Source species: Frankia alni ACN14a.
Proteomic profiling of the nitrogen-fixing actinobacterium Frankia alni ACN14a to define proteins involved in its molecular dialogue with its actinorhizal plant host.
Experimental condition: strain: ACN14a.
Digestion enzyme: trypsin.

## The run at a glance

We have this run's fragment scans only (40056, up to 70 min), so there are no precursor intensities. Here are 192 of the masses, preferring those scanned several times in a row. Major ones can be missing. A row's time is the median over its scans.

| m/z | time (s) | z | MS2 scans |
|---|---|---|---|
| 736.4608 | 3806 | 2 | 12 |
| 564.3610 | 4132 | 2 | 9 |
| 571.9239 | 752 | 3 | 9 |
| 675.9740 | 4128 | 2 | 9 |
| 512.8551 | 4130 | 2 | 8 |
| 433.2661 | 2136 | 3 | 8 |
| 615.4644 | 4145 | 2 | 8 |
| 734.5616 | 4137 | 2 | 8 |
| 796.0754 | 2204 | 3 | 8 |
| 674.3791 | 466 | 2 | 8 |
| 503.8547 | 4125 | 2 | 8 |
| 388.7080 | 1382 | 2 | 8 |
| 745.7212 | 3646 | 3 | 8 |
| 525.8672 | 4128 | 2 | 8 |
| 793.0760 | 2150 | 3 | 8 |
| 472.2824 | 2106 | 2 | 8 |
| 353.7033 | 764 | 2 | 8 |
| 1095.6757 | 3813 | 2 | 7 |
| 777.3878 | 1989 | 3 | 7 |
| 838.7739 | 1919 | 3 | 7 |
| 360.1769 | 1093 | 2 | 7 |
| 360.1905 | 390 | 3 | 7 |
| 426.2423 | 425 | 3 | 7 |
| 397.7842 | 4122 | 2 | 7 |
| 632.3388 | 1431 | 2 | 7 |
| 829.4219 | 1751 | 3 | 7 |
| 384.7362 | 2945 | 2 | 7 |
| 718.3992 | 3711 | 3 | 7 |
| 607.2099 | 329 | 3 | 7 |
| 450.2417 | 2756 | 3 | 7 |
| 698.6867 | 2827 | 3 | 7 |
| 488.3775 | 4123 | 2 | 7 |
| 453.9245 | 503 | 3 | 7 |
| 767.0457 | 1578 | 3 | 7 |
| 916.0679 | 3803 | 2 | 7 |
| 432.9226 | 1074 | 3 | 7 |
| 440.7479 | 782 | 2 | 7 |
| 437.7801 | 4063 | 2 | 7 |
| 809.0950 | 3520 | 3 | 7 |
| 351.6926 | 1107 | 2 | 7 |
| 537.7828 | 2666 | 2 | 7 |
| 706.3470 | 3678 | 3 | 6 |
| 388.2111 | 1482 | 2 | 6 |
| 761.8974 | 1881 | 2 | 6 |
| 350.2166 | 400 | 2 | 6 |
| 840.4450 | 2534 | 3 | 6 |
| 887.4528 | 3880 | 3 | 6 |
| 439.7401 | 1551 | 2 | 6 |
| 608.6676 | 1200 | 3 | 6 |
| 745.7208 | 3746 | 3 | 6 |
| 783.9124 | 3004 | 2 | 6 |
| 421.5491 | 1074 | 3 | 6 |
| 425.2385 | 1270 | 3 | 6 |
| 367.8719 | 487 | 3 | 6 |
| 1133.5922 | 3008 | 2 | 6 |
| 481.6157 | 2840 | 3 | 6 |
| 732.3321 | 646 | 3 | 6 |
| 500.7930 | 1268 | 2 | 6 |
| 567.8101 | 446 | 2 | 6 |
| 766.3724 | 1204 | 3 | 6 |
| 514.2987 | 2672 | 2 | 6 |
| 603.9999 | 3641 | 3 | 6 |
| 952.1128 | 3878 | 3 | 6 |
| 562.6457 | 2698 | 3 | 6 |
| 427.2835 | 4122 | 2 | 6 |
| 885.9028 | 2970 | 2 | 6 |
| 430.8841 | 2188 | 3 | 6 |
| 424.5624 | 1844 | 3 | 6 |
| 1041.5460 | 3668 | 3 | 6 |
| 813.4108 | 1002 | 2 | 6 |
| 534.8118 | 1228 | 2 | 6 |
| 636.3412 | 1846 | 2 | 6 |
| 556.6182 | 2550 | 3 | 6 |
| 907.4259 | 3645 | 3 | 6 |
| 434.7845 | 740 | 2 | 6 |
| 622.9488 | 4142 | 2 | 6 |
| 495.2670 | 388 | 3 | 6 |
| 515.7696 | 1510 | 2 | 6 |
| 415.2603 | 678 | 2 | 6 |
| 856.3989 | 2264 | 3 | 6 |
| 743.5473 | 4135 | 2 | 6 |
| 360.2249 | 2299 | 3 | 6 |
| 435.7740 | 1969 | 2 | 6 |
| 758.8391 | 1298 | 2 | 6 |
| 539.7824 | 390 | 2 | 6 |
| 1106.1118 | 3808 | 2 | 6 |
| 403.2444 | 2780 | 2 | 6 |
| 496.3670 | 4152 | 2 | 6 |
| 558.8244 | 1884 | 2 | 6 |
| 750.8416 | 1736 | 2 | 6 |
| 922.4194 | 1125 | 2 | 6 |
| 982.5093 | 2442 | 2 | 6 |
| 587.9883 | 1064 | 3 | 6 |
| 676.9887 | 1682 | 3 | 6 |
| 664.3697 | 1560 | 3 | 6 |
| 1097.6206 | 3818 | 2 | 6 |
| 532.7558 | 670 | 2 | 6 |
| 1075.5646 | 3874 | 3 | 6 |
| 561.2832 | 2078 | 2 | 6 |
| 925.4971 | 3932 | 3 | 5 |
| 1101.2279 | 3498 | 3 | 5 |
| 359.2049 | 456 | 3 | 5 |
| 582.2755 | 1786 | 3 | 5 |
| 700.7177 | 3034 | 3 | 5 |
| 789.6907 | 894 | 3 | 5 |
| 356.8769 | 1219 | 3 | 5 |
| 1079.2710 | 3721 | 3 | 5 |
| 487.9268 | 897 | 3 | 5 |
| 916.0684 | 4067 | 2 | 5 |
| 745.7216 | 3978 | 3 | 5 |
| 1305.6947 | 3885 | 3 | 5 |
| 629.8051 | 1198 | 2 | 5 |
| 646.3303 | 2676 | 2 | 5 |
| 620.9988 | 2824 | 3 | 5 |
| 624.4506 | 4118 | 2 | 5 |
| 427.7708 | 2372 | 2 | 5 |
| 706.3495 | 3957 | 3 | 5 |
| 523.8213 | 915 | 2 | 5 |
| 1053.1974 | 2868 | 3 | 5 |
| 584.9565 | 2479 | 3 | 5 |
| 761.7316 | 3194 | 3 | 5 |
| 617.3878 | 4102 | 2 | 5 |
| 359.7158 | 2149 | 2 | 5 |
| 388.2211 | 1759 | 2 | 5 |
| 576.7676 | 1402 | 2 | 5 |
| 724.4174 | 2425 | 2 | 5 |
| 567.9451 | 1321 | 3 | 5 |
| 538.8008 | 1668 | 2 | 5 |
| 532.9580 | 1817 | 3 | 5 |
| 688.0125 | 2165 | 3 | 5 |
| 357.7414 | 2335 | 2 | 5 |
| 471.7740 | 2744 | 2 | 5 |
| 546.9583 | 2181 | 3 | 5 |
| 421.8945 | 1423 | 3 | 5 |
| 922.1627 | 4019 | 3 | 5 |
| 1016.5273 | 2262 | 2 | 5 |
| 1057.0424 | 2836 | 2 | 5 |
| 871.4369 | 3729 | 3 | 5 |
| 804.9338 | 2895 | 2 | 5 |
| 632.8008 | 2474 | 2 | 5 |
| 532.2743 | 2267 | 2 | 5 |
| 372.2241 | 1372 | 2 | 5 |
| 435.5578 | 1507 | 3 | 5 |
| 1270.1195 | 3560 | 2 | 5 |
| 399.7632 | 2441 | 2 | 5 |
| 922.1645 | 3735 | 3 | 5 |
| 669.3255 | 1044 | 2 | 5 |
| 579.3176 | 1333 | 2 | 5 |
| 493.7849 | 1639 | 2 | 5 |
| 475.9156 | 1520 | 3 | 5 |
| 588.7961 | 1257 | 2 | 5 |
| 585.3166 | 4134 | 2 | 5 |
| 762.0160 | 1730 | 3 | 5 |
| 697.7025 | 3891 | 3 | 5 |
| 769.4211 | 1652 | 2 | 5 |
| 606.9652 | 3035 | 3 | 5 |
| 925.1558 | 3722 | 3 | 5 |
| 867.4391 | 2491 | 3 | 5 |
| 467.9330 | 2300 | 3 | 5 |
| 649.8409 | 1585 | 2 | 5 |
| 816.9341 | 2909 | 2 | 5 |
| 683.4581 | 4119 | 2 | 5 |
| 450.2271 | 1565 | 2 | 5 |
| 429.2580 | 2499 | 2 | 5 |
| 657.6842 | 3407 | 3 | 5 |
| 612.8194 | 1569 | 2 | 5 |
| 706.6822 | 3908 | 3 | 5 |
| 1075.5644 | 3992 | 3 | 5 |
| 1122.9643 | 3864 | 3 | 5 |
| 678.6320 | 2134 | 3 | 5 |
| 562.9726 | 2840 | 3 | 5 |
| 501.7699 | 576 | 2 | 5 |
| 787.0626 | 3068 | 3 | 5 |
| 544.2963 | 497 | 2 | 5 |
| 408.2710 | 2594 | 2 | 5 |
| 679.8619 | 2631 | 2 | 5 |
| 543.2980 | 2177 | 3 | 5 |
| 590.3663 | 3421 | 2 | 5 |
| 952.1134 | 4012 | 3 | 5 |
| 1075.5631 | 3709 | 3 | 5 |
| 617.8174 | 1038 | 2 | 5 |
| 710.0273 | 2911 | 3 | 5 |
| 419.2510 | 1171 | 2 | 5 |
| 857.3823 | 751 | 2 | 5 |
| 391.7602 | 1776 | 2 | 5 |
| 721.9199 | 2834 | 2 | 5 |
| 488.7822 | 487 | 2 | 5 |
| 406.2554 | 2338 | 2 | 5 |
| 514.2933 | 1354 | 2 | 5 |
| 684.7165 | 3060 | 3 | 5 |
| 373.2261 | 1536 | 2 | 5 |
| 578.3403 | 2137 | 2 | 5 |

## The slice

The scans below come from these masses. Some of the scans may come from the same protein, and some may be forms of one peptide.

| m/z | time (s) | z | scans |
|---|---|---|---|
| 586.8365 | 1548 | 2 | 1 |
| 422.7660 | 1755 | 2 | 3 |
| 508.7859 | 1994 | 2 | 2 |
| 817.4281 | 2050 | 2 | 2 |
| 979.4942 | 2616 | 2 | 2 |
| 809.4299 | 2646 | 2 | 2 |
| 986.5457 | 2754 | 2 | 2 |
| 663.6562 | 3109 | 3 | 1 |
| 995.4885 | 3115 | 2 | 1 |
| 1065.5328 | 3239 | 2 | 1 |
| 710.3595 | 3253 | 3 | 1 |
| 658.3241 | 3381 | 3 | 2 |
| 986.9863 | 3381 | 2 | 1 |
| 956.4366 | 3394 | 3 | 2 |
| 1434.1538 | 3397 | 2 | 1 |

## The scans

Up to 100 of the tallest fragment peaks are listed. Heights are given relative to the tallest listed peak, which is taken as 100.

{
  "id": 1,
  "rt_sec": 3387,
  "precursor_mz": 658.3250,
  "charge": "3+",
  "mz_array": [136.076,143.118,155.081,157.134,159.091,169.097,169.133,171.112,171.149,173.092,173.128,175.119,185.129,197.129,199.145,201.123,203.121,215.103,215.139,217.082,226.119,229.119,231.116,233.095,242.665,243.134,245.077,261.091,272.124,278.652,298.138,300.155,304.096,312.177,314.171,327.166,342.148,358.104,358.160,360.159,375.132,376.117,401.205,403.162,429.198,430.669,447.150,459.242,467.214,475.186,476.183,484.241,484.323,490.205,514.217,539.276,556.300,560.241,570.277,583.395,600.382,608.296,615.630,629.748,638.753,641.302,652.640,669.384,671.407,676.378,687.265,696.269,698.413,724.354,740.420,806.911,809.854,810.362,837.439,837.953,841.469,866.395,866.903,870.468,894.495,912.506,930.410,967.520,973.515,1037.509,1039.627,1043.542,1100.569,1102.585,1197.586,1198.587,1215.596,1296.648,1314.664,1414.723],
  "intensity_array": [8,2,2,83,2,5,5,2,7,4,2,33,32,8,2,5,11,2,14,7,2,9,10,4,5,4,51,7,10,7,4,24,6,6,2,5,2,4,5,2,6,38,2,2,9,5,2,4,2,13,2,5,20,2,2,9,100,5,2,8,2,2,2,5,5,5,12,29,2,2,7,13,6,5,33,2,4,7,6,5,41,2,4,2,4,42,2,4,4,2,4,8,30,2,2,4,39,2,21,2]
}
Assignments: 175.12 [y1], 312.18 [y2], 459.24 [y3], 556.30 [y4], 278.65 [y4^2], 669.38 [y5], 740.42 [y6], 841.47 [y7], 912.51 [y8], 1043.54 [y9], 1100.57 [y10], 1215.60 [y11], 608.30 [y11^2], 1314.66 [y12], 185.13 [b2], 300.16 [b3], 429.20 [b4], 560.24 [b5], 539.28 [y4-NH3], 894.50 [y8-H2O], 1197.59 [y11-H2O], 1296.65 [y12-H2O], 641.30 [b6-H2O], 157.13 [a2], 401.21 [a4], 155.08 [int. AT-H2O], 171.15 [int. VV-CO], 173.09 [int. AT], 199.15 [int. VV], 201.12 [int. LD-CO], 203.12 [int. MV-CO], 215.10 [int. VD], 217.08 [int. DE-CO], 229.12 [int. LD], 231.12 [int. MV], 233.10 [int. EM-CO], 245.08 [int. DE], 261.09 [int. EM], 272.12 [int. VDG], 304.10 [int. DGM], 314.17 [int. VVD], 342.15 [int. EMV-H2O], 358.16 [int. LDE], 360.16 [int. EMV], 375.13 [int. DGMA], 376.12 [int. DEM], 403.16 [int. VDGM], 475.19 [int. DEMV]
Proposed peptide: ALDEMVVDGMATALPFHR, 99%
From: biotin carboxylase (accC, Q0RRE8)

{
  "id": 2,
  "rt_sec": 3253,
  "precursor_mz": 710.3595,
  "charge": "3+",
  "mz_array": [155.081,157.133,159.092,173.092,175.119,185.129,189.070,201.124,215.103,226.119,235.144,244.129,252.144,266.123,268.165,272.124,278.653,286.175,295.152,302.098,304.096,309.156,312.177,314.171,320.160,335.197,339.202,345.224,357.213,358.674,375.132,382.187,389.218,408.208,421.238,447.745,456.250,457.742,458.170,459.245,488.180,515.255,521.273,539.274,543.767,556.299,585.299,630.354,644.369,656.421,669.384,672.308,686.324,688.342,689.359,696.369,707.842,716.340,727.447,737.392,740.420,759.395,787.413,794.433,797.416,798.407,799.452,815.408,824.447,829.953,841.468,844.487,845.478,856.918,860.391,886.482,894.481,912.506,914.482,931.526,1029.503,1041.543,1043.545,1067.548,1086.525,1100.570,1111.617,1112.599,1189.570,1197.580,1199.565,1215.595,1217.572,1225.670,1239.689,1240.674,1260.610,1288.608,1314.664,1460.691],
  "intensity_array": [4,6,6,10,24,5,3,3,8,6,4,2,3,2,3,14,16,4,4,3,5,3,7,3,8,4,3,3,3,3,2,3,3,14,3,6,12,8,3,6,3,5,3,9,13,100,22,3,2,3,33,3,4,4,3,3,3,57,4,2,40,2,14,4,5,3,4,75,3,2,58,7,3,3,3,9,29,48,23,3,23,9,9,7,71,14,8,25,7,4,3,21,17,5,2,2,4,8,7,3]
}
Against scan 1, this peptide measures about 156.10 Da heavier. Shared peaks include scan 1's y5, y6, y7, y8, y9, y10, y11 and y12. Shifted by that mass: that scan's b4 to 585.30 (b5 here), b5 to 716.34 (b6 here).
Assignments: 175.12 [y1], 312.18 [y2], 459.25 [y3], 556.30 [y4], 278.65 [y4^2], 669.38 [y5], 335.20 [y5^2], 740.42 [y6], 841.47 [y7], 421.24 [y7^2], 912.51 [y8], 1043.55 [y9], 1100.57 [y10], 1215.60 [y11], 1314.66 [y12], 585.30 [b5], 716.34 [b6], 358.67 [b6^2], 815.41 [b7], 408.21 [b7^2], 914.48 [b8], 457.74 [b8^2], 1029.50 [b9], 515.26 [b9^2], 1086.53 [b10], 543.77 [b10^2], 1217.57 [b11], 1288.61 [b12], 1460.69 [b14], 295.15 [y2-NH3], 539.27 [y4-NH3], 824.45 [y7-NH3], 1197.58 [y11-H2O], 1199.57 [b11-H2O], 686.32 [b13-H2O^2], 688.34 [a6], 787.41 [a7], 886.48 [a8], 1189.57 [a11], 1260.61 [a12], 155.08 [int. AT-H2O], 157.13 [int. AL-CO], 173.09 [int. AT], 185.13 [int. AL], 189.07 [int. GM], 215.10 [int. VD], 226.12 [int. ATA-H2O], 244.13 [int. ATA], 268.17 [int. TAL-H2O], 272.12 [int. VDG], 286.18 [int. TAL], 304.10 [int. DGM], 314.17 [int. VVD], 357.21 [int. ATAL], 375.13 [int. DGMA], 382.19 [int. PFH]
Proposed peptide: RALDEMVVDGMATALPFHR, 99%
From: biotin carboxylase (accC, Q0RRE8)
Probable co-eluting peptide: VGYVDGEWIAFPTHAELAR (3+), giving 320.16 [b3], 894.48 [y8], 1041.54 [y9], 1225.67 [y11]

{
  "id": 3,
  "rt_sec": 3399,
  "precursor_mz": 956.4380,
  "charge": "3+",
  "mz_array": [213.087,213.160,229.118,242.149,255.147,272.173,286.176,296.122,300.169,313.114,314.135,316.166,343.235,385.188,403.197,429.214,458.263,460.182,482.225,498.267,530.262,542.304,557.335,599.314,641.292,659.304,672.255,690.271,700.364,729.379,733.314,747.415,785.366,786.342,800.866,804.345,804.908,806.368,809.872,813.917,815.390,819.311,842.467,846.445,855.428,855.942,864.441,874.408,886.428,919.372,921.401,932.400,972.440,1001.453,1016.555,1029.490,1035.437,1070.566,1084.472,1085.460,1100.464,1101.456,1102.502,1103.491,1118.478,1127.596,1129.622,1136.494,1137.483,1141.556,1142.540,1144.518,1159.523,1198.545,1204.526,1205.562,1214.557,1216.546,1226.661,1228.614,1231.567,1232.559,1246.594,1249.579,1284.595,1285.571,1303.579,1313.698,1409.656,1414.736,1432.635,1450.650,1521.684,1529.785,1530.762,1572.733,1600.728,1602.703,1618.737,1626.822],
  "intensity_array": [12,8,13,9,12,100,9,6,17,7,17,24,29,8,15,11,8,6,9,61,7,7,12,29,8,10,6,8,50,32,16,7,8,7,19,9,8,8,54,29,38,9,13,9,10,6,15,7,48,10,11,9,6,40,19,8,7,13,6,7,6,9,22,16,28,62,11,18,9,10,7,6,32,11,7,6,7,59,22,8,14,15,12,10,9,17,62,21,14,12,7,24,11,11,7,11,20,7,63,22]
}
Assignments: 272.17 [y2], 498.27 [y4], 599.31 [y5], 700.36 [y6], 815.39 [y7], 886.43 [y8], 1001.45 [y9], 1102.50 [y10], 1159.52 [y11], 1216.55 [y12], 1303.58 [y13], 1450.65 [y14], 1521.68 [y15], 1618.74 [y16], 809.87 [y16^2], 300.17 [b2], 429.21 [b3], 530.26 [b4], 659.30 [b5], 806.37 [b6], 921.40 [b7], 1035.44 [b8], 1136.49 [b9], 1249.58 [b10], 255.15 [y2-NH3], 1198.55 [y12-H2O], 1285.57 [y13-H2O], 1432.64 [y14-H2O], 1600.73 [y16-H2O], 800.87 [y16-H2O^2], 641.29 [b5-H2O], 1118.48 [b9-H2O], 1231.57 [b10-H2O], 1232.56 [b10-NH3], 316.17 [int. PAF], 403.20 [int. PAFS]
Proposed peptide: WIETEFDNTIPAFSGGTDADTTPEPR, 99%
From: biotin carboxylase (accC, Q0RRE8)

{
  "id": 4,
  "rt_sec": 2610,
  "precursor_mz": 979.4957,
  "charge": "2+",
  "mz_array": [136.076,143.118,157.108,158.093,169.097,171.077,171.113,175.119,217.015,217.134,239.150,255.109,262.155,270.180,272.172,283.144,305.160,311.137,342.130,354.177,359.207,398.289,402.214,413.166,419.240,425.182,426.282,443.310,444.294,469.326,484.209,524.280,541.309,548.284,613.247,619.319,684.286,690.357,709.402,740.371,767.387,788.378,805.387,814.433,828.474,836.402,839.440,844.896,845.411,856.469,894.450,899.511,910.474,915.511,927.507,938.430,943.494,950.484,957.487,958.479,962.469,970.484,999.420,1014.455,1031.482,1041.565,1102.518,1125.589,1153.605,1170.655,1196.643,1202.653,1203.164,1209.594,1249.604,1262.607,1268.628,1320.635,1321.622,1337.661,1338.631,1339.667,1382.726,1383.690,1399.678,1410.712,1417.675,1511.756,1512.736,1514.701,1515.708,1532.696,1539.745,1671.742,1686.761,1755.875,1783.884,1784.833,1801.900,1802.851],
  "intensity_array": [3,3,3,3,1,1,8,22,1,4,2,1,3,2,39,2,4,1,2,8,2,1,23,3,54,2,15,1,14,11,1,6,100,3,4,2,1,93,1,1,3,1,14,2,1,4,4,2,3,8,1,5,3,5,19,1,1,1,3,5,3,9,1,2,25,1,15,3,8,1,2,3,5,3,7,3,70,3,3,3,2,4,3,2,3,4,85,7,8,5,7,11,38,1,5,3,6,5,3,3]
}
Assignments: 175.12 [y1], 419.24 [y3], 548.28 [y4], 619.32 [y5], 690.36 [y6], 805.39 [y7], 1031.48 [y9], 1102.52 [y10], 1320.64 [y12], 1417.68 [y13], 1532.70 [y14], 844.90 [y15^2], 894.45 [y16^2], 171.11 [b2], 270.18 [b3], 426.28 [b4], 541.31 [b5], 709.40 [b7], 856.47 [b8], 927.51 [b9], 1153.61 [b11], 1268.63 [b12], 1339.67 [b13], 1410.71 [b14], 1539.75 [b15], 1783.88 [b17], 157.11 [y1-H2O], 158.09 [y1-NH3], 305.16 [y2-NH3], 402.21 [y3-NH3], 1014.46 [y9-NH3], 1399.68 [y13-H2O], 1514.70 [y14-H2O], 836.40 [y15-NH3^2], 524.28 [b5-NH3], 839.44 [b8-NH3], 910.47 [b9-NH3], 143.12 [a2], 398.29 [a4], 828.47 [a8], 899.51 [a9], 1511.76 [a15], 1755.88 [a17], 970.48 [precursor-H2O^2], 169.10 [int. PA], 342.13 [int. PED], 413.17 [int. APED], 613.25 [int. PEDAAE], 1515.71 [y14-H2O iso1]
Proposed peptide: AVVRDPAFAPEDAAEPFR, 99%
From: biotin carboxylase (accC, Q0RRE8)

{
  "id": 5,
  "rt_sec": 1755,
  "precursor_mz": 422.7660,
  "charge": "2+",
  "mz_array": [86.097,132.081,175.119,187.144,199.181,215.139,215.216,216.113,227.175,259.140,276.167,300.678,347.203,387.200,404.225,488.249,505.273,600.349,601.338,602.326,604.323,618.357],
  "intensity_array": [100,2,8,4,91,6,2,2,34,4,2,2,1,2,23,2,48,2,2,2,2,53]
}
Assignments: 175.12 [y1], 276.17 [y2], 347.20 [y3], 404.23 [y4], 505.27 [y5], 618.36 [y6], 227.18 [b2], 259.14 [y2-NH3], 387.20 [y4-NH3], 488.25 [y5-NH3], 600.35 [y6-H2O], 300.68 [y6-H2O^2], 199.18 [a2], 187.14 [int. IT-CO], 215.14 [int. IT], 86.10 [immonium L/I]
Proposed peptide: LIITGATR, 99%
From: biotin carboxylase (accC, Q0RRE8)

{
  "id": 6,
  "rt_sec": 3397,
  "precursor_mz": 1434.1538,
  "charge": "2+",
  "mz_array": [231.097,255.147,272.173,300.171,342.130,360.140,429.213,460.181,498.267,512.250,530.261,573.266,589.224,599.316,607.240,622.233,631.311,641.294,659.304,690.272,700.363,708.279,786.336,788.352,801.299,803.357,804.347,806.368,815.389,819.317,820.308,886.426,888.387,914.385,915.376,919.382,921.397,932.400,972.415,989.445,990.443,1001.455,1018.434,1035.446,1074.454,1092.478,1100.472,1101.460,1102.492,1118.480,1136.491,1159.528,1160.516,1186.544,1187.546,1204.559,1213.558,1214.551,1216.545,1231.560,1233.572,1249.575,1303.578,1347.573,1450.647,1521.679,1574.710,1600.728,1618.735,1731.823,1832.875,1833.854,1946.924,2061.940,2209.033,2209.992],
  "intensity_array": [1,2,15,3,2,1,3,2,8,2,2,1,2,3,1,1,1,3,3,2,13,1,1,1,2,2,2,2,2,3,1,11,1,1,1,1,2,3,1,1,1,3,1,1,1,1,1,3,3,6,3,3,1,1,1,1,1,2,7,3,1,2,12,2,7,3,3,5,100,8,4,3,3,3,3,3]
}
The same neutral mass as scan 3, in a different charge state and at about the same time. Shared peaks include scan 3's y8, y9, y11, y12, y13, y14, y15 and y16.
Assignments: 272.17 [y2], 498.27 [y4], 599.32 [y5], 700.36 [y6], 815.39 [y7], 886.43 [y8], 1001.46 [y9], 1159.53 [y11], 1216.55 [y12], 1303.58 [y13], 1450.65 [y14], 1521.68 [y15], 1618.74 [y16], 1731.82 [y17], 1832.88 [y18], 1946.92 [y19], 2061.94 [y20], 300.17 [b2], 429.21 [b3], 530.26 [b4], 659.30 [b5], 806.37 [b6], 921.40 [b7], 1035.45 [b8], 1136.49 [b9], 1249.58 [b10], 255.15 [y2-NH3], 1600.73 [y16-H2O], 1160.52 [y22-H2O^2], 512.25 [b4-H2O], 641.29 [b5-H2O], 1118.48 [b9-H2O], 1231.56 [b10-H2O], 631.31 [a5], 231.10 [int. ET], 342.13 [int. ETE-H2O], 360.14 [int. ETE]
Proposed peptide: WIETEFDNTIPAFSGGTDADTTPEPR, 99%
From: biotin carboxylase (accC, Q0RRE8)

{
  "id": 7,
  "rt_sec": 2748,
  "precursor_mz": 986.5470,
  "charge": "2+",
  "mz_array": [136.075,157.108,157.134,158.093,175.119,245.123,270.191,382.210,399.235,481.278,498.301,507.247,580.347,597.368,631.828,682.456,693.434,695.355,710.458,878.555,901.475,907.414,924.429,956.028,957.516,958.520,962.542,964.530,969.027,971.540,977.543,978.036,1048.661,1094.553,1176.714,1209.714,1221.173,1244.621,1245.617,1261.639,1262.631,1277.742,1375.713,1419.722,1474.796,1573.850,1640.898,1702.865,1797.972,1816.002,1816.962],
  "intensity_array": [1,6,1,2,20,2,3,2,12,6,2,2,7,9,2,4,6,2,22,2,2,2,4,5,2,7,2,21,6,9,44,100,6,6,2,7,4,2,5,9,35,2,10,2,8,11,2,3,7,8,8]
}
Assignments: 175.12 [y1], 507.25 [y5], 924.43 [y10], 1094.55 [y12], 1262.63 [y14], 631.83 [y14^2], 1375.71 [y15], 1474.80 [y16], 1573.85 [y17], 1702.87 [y18], 1816.00 [y19], 270.19 [b2], 399.24 [b3], 498.30 [b4], 597.37 [b5], 710.46 [b6], 878.56 [b8], 1048.66 [b10], 1176.71 [b12], 1277.74 [b13], 1797.97 [b19], 157.11 [y1-H2O], 158.09 [y1-NH3], 245.12 [y2-NH3], 907.41 [y10-NH3], 1244.62 [y14-H2O], 1245.62 [y14-NH3], 382.21 [b3-NH3], 481.28 [b4-NH3], 580.35 [b5-NH3], 693.43 [b6-NH3], 977.54 [precursor-H2O^2], 978.04 [precursor-NH3^2]
Proposed peptide: RLEVVLPAGLGATSTSSASR, 99%
From: biotin carboxylase (accC, Q0RRE8)

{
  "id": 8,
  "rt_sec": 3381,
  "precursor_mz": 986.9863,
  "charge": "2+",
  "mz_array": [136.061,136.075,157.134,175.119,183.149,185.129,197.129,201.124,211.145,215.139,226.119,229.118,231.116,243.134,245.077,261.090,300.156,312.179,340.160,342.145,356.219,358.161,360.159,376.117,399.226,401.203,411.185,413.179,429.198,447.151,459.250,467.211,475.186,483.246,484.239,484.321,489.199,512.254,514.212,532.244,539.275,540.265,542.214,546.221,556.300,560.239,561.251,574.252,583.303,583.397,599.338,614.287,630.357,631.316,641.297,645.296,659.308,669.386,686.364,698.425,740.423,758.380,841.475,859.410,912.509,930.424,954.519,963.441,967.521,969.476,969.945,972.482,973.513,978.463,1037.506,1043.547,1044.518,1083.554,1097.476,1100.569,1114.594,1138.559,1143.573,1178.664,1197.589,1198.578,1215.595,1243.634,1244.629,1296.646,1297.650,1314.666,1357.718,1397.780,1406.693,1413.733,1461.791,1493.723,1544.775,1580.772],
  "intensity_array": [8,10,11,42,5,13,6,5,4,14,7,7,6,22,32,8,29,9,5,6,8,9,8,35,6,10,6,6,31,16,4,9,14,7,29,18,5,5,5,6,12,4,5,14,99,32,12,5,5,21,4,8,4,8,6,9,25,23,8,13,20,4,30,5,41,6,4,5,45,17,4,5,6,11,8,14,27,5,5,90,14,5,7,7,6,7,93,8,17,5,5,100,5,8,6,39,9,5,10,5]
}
The same neutral mass as scan 1, in a different charge state and at about the same time. Recurring here: scan 1's y5, y6, y7, y8, y9, y10, y11 and y12.
Assignments: 175.12 [y1], 312.18 [y2], 459.25 [y3], 556.30 [y4], 669.39 [y5], 740.42 [y6], 841.48 [y7], 912.51 [y8], 1043.55 [y9], 1100.57 [y10], 1215.60 [y11], 1314.67 [y12], 1413.73 [y13], 1544.78 [y14], 185.13 [b2], 300.16 [b3], 429.20 [b4], 560.24 [b5], 659.31 [b6], 758.38 [b7], 930.42 [b9], 539.28 [y4-NH3], 1197.59 [y11-H2O], 1198.58 [y11-NH3], 1296.65 [y12-H2O], 1297.65 [y12-NH3], 411.19 [b4-H2O], 641.30 [b6-H2O], 157.13 [a2], 401.20 [a4], 532.24 [a5], 631.32 [a6], 183.15 [int. LP-CO], 201.12 [int. LD-CO], 211.15 [int. LP], 229.12 [int. LD], 231.12 [int. MV], 245.08 [int. DE], 261.09 [int. EM], 358.16 [int. LDE], 360.16 [int. EMV], 376.12 [int. DEM], 475.19 [int. DEMV], 489.20 [int. LDEM]
Proposed peptide: ALDEMVVDGMATALPFHR, 99%
From: biotin carboxylase (accC, Q0RRE8)

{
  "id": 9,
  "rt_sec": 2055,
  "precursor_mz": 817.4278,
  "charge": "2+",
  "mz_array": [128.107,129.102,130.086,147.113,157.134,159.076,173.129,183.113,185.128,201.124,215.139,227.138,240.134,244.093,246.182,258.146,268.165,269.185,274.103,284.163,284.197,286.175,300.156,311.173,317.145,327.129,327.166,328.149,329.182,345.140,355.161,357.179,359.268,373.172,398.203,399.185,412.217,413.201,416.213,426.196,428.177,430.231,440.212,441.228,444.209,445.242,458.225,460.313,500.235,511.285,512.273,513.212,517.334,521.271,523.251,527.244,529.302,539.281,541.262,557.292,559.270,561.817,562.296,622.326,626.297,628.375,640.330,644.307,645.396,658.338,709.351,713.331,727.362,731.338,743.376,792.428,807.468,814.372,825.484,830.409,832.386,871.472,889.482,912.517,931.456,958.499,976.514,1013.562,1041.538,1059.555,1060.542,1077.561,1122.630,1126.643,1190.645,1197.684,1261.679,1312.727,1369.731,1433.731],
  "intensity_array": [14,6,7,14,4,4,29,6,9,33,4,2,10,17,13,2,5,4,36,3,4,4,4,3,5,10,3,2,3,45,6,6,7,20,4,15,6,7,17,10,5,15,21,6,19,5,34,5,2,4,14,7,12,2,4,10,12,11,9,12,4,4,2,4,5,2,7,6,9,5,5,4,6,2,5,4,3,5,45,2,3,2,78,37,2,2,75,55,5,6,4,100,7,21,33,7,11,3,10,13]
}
Assignments: 147.11 [y1], 246.18 [y2], 359.27 [y3], 460.31 [y4], 517.33 [y5], 645.40 [y6], 792.43 [y7], 889.48 [y8], 445.24 [y8^2], 976.51 [y9], 1077.56 [y10], 539.28 [y10^2], 1190.65 [y11], 1261.68 [y12], 1433.73 [y14], 201.12 [b2], 258.15 [b3], 373.17 [b4], 444.21 [b5], 557.29 [b6], 658.34 [b7], 129.10 [y1-H2O], 130.09 [y1-NH3], 825.48 [y8-CH4SO], 871.47 [y8-H2O], 912.52 [y9-CH4SO], 958.50 [y9-H2O], 1013.56 [y10-CH4SO], 1059.56 [y10-H2O], 1060.54 [y10-NH3], 1126.64 [y11-CH4SO], 1197.68 [y12-CH4SO], 1369.73 [y14-CH4SO], 183.11 [b2-H2O], 240.13 [b3-H2O], 355.16 [b4-H2O], 426.20 [b5-H2O], 640.33 [b7-H2O], 727.36 [b8-H2O], 173.13 [a2], 416.21 [a5], 529.30 [a6], 157.13 [int. AL-CO], 159.08 [int. TG], 185.13 [int. AL], 215.14 [int. LT], 244.09 [int. GDA], 268.17 [int. ALT-H2O], 274.10 [int. TGD], 286.18 [int. ALT], 300.16 [int. DAL], 345.14 [int. TGDA], 357.18 [int. GDAL], 644.31 [int. PM[Oxidation]QGTI]
Proposed peptide: VTGDALTSPM[Oxidation]QGTIVK, 99%
From: biotin carboxylase (accC, Q0RRE8)

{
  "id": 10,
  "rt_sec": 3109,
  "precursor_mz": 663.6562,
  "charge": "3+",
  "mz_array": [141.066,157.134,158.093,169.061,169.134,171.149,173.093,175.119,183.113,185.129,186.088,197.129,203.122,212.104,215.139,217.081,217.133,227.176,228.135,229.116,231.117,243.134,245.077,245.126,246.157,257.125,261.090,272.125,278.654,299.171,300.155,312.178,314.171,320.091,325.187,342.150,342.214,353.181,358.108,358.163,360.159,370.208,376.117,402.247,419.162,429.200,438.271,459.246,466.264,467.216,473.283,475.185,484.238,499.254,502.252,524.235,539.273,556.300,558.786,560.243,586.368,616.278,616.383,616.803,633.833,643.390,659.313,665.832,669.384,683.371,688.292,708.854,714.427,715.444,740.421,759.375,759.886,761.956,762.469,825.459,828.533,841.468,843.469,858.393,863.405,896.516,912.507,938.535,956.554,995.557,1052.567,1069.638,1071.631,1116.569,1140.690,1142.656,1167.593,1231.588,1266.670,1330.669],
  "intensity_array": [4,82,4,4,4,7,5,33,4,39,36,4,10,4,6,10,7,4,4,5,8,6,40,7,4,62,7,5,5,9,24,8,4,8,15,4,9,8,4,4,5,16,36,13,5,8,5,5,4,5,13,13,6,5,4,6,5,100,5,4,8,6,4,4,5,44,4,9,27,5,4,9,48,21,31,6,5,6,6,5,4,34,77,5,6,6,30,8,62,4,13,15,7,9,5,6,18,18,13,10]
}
Compared with scan 8, the neutral mass is about 15.99 Da heavier. Recurring here: that scan's y1, y2, y3, y4, y5, y6, y7 and y8. Shifted by that mass: scan 8's y10 to 1116.57, y11 to 1231.59, y12 to 1330.67.
Assignments: 175.12 [y1], 312.18 [y2], 459.25 [y3], 556.30 [y4], 278.65 [y4^2], 669.38 [y5], 740.42 [y6], 841.47 [y7], 912.51 [y8], 1116.57 [y10], 558.79 [y10^2], 1231.59 [y11], 1330.67 [y12], 665.83 [y12^2], 185.13 [b2], 300.16 [b3], 429.20 [b4], 560.24 [b5], 659.31 [b6], 158.09 [y1-NH3], 539.27 [y4-NH3], 1052.57 [y10-CH4SO], 1167.59 [y11-CH4SO], 633.83 [y12-CH4SO^2], 157.13 [a2], 272.13 [int. VDG], 314.17 [int. VVD], 320.09 [int. DGM[Oxidation]], 342.15 [int. EMV-H2O], 358.11 [int. DEM-H2O], 358.16 [int. LDE], 360.16 [int. EMV], 376.12 [int. DEM], 419.16 [int. VDGM[Oxidation]], 475.19 [int. DEMV]
Proposed peptide: ALDEMVVDGM[Oxidation]ATALPFHR, 99%
From: biotin carboxylase (accC, Q0RRE8)
Probable co-eluting peptide: ANALLEAGLAGVAR (2+), giving 186.09 [b2], 246.16 [y2], 257.13 [b3], 370.21 [b4], 402.25 [y4], 473.28 [y5], 586.37 [y6], 643.39 [y7], 683.37 [b7], 714.43 [y8], 843.47 [y9], 956.55 [y10], 1069.64 [y11]

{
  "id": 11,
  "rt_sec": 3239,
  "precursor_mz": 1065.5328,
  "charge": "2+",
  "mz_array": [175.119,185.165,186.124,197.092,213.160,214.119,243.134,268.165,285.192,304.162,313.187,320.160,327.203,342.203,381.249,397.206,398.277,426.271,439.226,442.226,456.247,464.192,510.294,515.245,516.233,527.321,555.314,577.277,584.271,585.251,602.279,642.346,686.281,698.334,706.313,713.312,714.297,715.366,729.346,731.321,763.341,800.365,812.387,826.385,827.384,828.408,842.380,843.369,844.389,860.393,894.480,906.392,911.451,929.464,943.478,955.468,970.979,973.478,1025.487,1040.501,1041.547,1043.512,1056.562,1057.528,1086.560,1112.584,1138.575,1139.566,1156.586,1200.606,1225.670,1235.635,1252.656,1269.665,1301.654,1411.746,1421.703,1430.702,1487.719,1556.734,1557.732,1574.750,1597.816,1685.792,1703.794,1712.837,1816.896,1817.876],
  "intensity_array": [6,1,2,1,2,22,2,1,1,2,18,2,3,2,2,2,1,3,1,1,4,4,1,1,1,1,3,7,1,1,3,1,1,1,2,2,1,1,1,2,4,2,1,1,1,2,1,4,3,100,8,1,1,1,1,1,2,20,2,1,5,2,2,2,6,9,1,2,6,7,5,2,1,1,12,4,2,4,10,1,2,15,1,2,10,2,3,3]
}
Assignments: -
Proposed peptide: no confident match
Part of the spectrum fits: VGYVDGEWIAFPTHAELAR (2+), giving 175.12 [y1], 320.16 [b3], 894.48 [y8], 1041.55 [y9], 1112.58 [y10], 1225.67 [y11], 1411.75 [y12], 1597.82 [y14], 1712.84 [y15]

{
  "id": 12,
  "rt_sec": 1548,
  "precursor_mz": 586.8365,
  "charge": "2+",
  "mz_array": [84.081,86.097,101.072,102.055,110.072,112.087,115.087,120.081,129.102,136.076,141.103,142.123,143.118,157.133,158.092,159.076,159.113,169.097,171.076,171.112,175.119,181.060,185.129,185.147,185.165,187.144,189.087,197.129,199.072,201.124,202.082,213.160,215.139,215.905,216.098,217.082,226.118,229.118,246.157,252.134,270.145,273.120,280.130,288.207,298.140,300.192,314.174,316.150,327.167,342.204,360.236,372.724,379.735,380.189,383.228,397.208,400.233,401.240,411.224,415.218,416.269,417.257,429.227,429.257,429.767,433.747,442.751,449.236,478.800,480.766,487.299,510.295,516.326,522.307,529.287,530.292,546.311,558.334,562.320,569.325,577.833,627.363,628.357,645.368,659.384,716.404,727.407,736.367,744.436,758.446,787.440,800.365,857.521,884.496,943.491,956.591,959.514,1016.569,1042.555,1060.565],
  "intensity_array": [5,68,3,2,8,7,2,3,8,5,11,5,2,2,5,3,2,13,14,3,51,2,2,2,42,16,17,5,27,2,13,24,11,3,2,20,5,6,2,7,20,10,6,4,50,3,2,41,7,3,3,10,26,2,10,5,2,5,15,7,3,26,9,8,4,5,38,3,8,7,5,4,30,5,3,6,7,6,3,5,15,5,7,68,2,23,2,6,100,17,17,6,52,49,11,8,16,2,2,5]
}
Assignments: 175.12 [y1], 360.24 [y3], 417.26 [y4], 516.33 [y5], 645.37 [y6], 744.44 [y7], 372.72 [y7^2], 857.52 [y8], 956.59 [y9], 478.80 [y9^2], 217.08 [b2], 316.15 [b3], 158.09 [y1-NH3], 400.23 [y4-NH3], 627.36 [y6-H2O], 727.41 [y7-NH3], 199.07 [b2-H2O], 298.14 [b3-H2O], 411.22 [b4-H2O], 510.30 [b5-H2O], 102.06 [a1], 189.09 [a2], 577.83 [precursor-H2O^2], 185.17 [int. VI-CO], 201.12 [int. VE-CO], 213.16 [int. VI], 229.12 [int. VE], 300.19 [int. SVI], 342.20 [int. IVE], 84.08 [immonium K-NH3], 86.10 [immonium L/I], 112.09 [immonium R-NH3]
Proposed peptide: ESVIVEVGGKR, 99%
From: biotin carboxylase (accC, Q0RRE8)
Probable co-eluting peptide: STVPAGTAAGIAR (2+), giving 246.16 [y2], 487.30 [y5], 558.33 [y6], 659.38 [y7], 716.40 [y8], 787.44 [y9], 884.50 [y10]

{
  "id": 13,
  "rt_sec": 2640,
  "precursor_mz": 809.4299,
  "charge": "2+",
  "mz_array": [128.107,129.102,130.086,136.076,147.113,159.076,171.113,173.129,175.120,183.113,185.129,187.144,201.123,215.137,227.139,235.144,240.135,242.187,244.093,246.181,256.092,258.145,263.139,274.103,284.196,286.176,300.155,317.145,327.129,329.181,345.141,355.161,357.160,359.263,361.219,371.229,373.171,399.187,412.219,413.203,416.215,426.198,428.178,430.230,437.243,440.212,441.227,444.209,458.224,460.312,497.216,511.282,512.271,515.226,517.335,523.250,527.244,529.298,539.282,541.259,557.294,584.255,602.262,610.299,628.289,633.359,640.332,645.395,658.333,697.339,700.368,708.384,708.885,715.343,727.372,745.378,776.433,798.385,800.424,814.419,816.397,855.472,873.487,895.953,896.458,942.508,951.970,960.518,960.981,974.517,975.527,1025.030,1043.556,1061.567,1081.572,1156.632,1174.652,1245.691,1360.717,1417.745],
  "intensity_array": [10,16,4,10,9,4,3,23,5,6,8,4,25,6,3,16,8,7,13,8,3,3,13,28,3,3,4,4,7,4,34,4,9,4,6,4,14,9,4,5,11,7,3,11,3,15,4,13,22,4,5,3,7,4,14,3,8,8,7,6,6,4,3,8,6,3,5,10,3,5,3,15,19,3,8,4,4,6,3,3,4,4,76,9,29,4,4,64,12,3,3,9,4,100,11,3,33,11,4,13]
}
Against scan 9, this peptide measures about 16.00 Da lighter. Recurring here: scan 9's b5, b6, y1, y2, y3, y4, y5 and y6. Shifted by that mass, divided by the ion's charge: that scan's y7 to 776.43, y8 to 873.49, y8^2 to 437.24, y9 to 960.52, y10 to 1061.57.
Assignments: 147.11 [y1], 246.18 [y2], 359.26 [y3], 460.31 [y4], 517.34 [y5], 645.40 [y6], 776.43 [y7], 873.49 [y8], 437.24 [y8^2], 960.52 [y9], 1061.57 [y10], 1174.65 [y11], 1245.69 [y12], 1360.72 [y13], 1417.75 [y14], 201.12 [b2], 258.15 [b3], 373.17 [b4], 444.21 [b5], 557.29 [b6], 745.38 [b8], 129.10 [y1-H2O], 130.09 [y1-NH3], 855.47 [y8-H2O], 942.51 [y9-H2O], 1043.56 [y10-H2O], 1156.63 [y11-H2O], 700.37 [y14-H2O^2], 183.11 [b2-H2O], 240.14 [b3-H2O], 355.16 [b4-H2O], 426.20 [b5-H2O], 539.28 [b6-H2O], 640.33 [b7-H2O], 173.13 [a2], 416.22 [a5], 529.30 [a6], 800.42 [precursor-H2O^2], 159.08 [int. TG], 185.13 [int. AL], 187.14 [int. LT-CO], 215.14 [int. LT], 244.09 [int. GDA], 256.09 [int. TGD-H2O], 274.10 [int. TGD], 286.18 [int. ALT], 300.16 [int. DAL], 345.14 [int. TGDA], 357.16 [int. PMQ], 371.23 [int. GTIV], 515.23 [int. PMQGT]
Proposed peptide: VTGDALTSPMQGTIVK, 99%
From: biotin carboxylase (accC, Q0RRE8)

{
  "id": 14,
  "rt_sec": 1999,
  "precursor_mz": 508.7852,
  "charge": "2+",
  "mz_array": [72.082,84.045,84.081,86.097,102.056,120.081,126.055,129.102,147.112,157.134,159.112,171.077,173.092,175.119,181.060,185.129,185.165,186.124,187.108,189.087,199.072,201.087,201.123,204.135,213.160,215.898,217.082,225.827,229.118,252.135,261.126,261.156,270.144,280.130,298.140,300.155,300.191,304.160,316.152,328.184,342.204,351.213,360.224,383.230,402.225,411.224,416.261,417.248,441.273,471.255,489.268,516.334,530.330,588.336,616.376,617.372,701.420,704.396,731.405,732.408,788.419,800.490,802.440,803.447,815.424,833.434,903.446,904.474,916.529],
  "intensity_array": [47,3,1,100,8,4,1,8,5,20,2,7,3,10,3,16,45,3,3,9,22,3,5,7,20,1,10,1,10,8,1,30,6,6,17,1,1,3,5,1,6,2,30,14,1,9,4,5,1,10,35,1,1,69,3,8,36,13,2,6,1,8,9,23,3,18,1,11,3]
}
Relative to scan 12, this peptide measures about 156.10 Da lighter. The peaks in common include scan 12's b2 and b3. Moved by the same mass: scan 12's y3 to 204.14 (y2 here), y4 to 261.16 (y3 here), y5 to 360.22 (y4 here), y6 to 489.27 (y5 here), y7 to 588.34 (y6 here).
Assignments: 147.11 [y1], 204.14 [y2], 261.16 [y3], 360.22 [y4], 489.27 [y5], 588.34 [y6], 701.42 [y7], 351.21 [y7^2], 800.49 [y8], 217.08 [b2], 316.15 [b3], 129.10 [y1-H2O], 186.12 [y2-H2O], 187.11 [y2-NH3], 471.26 [y5-H2O], 342.20 [y7-H2O^2], 199.07 [b2-H2O], 298.14 [b3-H2O], 411.22 [b4-H2O], 102.06 [a1], 189.09 [a2], 201.12 [int. VE-CO], 229.12 [int. VE], 300.19 [int. SVI], 441.27 [int. VIVE], 72.08 [immonium V], 84.05 [immonium E-H2O], 84.08 [immonium K-NH3], 86.10 [immonium L/I]
Proposed peptide: ESVIVEVGGK, 99%
From: biotin carboxylase (accC, Q0RRE8)
Probable co-eluting peptide: VLADTVAAVR (2+), giving 175.12 [y1], 213.16 [b2], 416.26 [y4], 616.38 [y6], 731.41 [y7], 802.44 [y8]

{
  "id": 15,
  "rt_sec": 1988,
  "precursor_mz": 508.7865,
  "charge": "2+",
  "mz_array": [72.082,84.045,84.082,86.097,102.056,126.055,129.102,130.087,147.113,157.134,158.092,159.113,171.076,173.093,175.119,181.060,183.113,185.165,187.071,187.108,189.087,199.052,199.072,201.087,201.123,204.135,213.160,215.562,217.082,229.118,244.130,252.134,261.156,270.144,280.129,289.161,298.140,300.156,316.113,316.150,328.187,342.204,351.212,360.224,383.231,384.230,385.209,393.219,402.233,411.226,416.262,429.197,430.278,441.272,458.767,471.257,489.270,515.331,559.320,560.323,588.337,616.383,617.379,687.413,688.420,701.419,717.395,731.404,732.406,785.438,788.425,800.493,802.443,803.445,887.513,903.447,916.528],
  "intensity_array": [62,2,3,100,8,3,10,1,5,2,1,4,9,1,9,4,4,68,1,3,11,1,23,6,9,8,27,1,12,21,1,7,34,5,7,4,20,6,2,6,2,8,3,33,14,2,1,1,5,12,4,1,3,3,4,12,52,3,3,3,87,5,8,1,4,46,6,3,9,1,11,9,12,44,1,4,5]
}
The same precursor as scan 14 and at about the same time. Recurring here: that scan's y2, y3, y4, y5, y6, y7, y7^2 and y8.
Assignments: 147.11 [y1], 204.14 [y2], 261.16 [y3], 360.22 [y4], 489.27 [y5], 588.34 [y6], 701.42 [y7], 351.21 [y7^2], 800.49 [y8], 887.51 [y9], 217.08 [b2], 316.15 [b3], 129.10 [y1-H2O], 130.09 [y1-NH3], 187.11 [y2-NH3], 244.13 [y3-NH3], 471.26 [y5-H2O], 342.20 [y7-H2O^2], 199.07 [b2-H2O], 298.14 [b3-H2O], 411.23 [b4-H2O], 102.06 [a1], 189.09 [a2], 201.12 [int. VE-CO], 229.12 [int. VE], 328.19 [int. VEV], 385.21 [int. VEVG], 441.27 [int. VIVE], 72.08 [immonium V], 84.05 [immonium E-H2O], 84.08 [immonium K-NH3], 86.10 [immonium L/I]
Proposed peptide: ESVIVEVGGK, 99%
From: biotin carboxylase (accC, Q0RRE8)
Probable co-eluting peptide: VLADTVAAVR (2+), giving 175.12 [y1], 213.16 [b2], 416.26 [y4], 515.33 [y5], 731.40 [y7], 802.44 [y8]

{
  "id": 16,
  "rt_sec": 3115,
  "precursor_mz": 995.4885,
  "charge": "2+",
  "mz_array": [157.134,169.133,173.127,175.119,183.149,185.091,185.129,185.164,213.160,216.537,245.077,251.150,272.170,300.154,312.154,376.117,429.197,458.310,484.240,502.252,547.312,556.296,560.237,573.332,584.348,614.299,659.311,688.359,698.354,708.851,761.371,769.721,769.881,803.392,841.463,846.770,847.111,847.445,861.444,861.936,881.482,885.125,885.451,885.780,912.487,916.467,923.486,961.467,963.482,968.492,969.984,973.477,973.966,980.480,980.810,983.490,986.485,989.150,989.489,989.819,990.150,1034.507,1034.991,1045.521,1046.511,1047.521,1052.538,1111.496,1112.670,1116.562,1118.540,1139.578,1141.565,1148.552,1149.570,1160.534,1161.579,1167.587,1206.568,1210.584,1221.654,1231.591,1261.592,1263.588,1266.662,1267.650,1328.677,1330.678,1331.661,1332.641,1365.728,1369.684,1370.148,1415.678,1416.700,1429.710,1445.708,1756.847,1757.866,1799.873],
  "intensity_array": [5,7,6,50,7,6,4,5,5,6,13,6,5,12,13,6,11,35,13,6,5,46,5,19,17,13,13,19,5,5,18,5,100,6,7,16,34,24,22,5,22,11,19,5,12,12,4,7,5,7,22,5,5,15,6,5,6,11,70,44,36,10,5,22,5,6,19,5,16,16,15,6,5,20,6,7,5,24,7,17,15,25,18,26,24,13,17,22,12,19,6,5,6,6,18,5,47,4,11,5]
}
Assignments: 175.12 [y1], 556.30 [y4], 841.46 [y7], 912.49 [y8], 1116.56 [y10], 1231.59 [y11], 1330.68 [y12], 1429.71 [y13], 185.13 [b2], 300.15 [b3], 429.20 [b4], 560.24 [b5], 659.31 [b6], 1167.59 [y11-CH4SO], 1266.66 [y12-CH4SO], 1365.73 [y13-CH4SO], 1415.68 [b14-H2O], 157.13 [a2], 986.49 [precursor-NH3^2]
Proposed peptide: ALDEMVVDGM[Oxidation]ATALPFHR as its M+1 isotope, 99%
From: biotin carboxylase (accC, Q0RRE8)

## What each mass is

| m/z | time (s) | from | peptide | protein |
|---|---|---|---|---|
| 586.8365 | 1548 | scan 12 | ESVIVEVGGKR | accC |
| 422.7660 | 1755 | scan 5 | LIITGATR | accC |
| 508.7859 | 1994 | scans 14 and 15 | ESVIVEVGGK | accC |
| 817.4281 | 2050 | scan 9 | VTGDALTSPM[Oxidation]QGTIVK | accC |
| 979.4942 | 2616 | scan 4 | AVVRDPAFAPEDAAEPFR | accC |
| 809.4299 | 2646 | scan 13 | VTGDALTSPMQGTIVK | accC |
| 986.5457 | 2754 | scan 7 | RLEVVLPAGLGATSTSSASR | accC |
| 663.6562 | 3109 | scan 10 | ALDEMVVDGM[Oxidation]ATALPFHR | accC |
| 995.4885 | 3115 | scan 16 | ALDEMVVDGM[Oxidation]ATALPFHR as its M+1 isotope | accC |
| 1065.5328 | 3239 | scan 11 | no label | - |
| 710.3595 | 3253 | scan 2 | RALDEMVVDGMATALPFHR | accC |
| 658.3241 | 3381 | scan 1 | ALDEMVVDGMATALPFHR | accC |
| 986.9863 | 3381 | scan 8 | ALDEMVVDGMATALPFHR | accC |
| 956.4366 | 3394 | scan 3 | WIETEFDNTIPAFSGGTDADTTPEPR | accC |
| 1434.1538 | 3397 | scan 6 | WIETEFDNTIPAFSGGTDADTTPEPR | accC |

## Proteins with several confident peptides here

- Scans 1, 2, 3, 4, 5, 6, 7, 8, 9, 10, 12, 13, 14, 15 and 16: 9 peptides of biotin carboxylase (accC, Q0RRE8). These scans cover residues 386-393, 402-438, 443-498 and 514-529 of its 586 residues.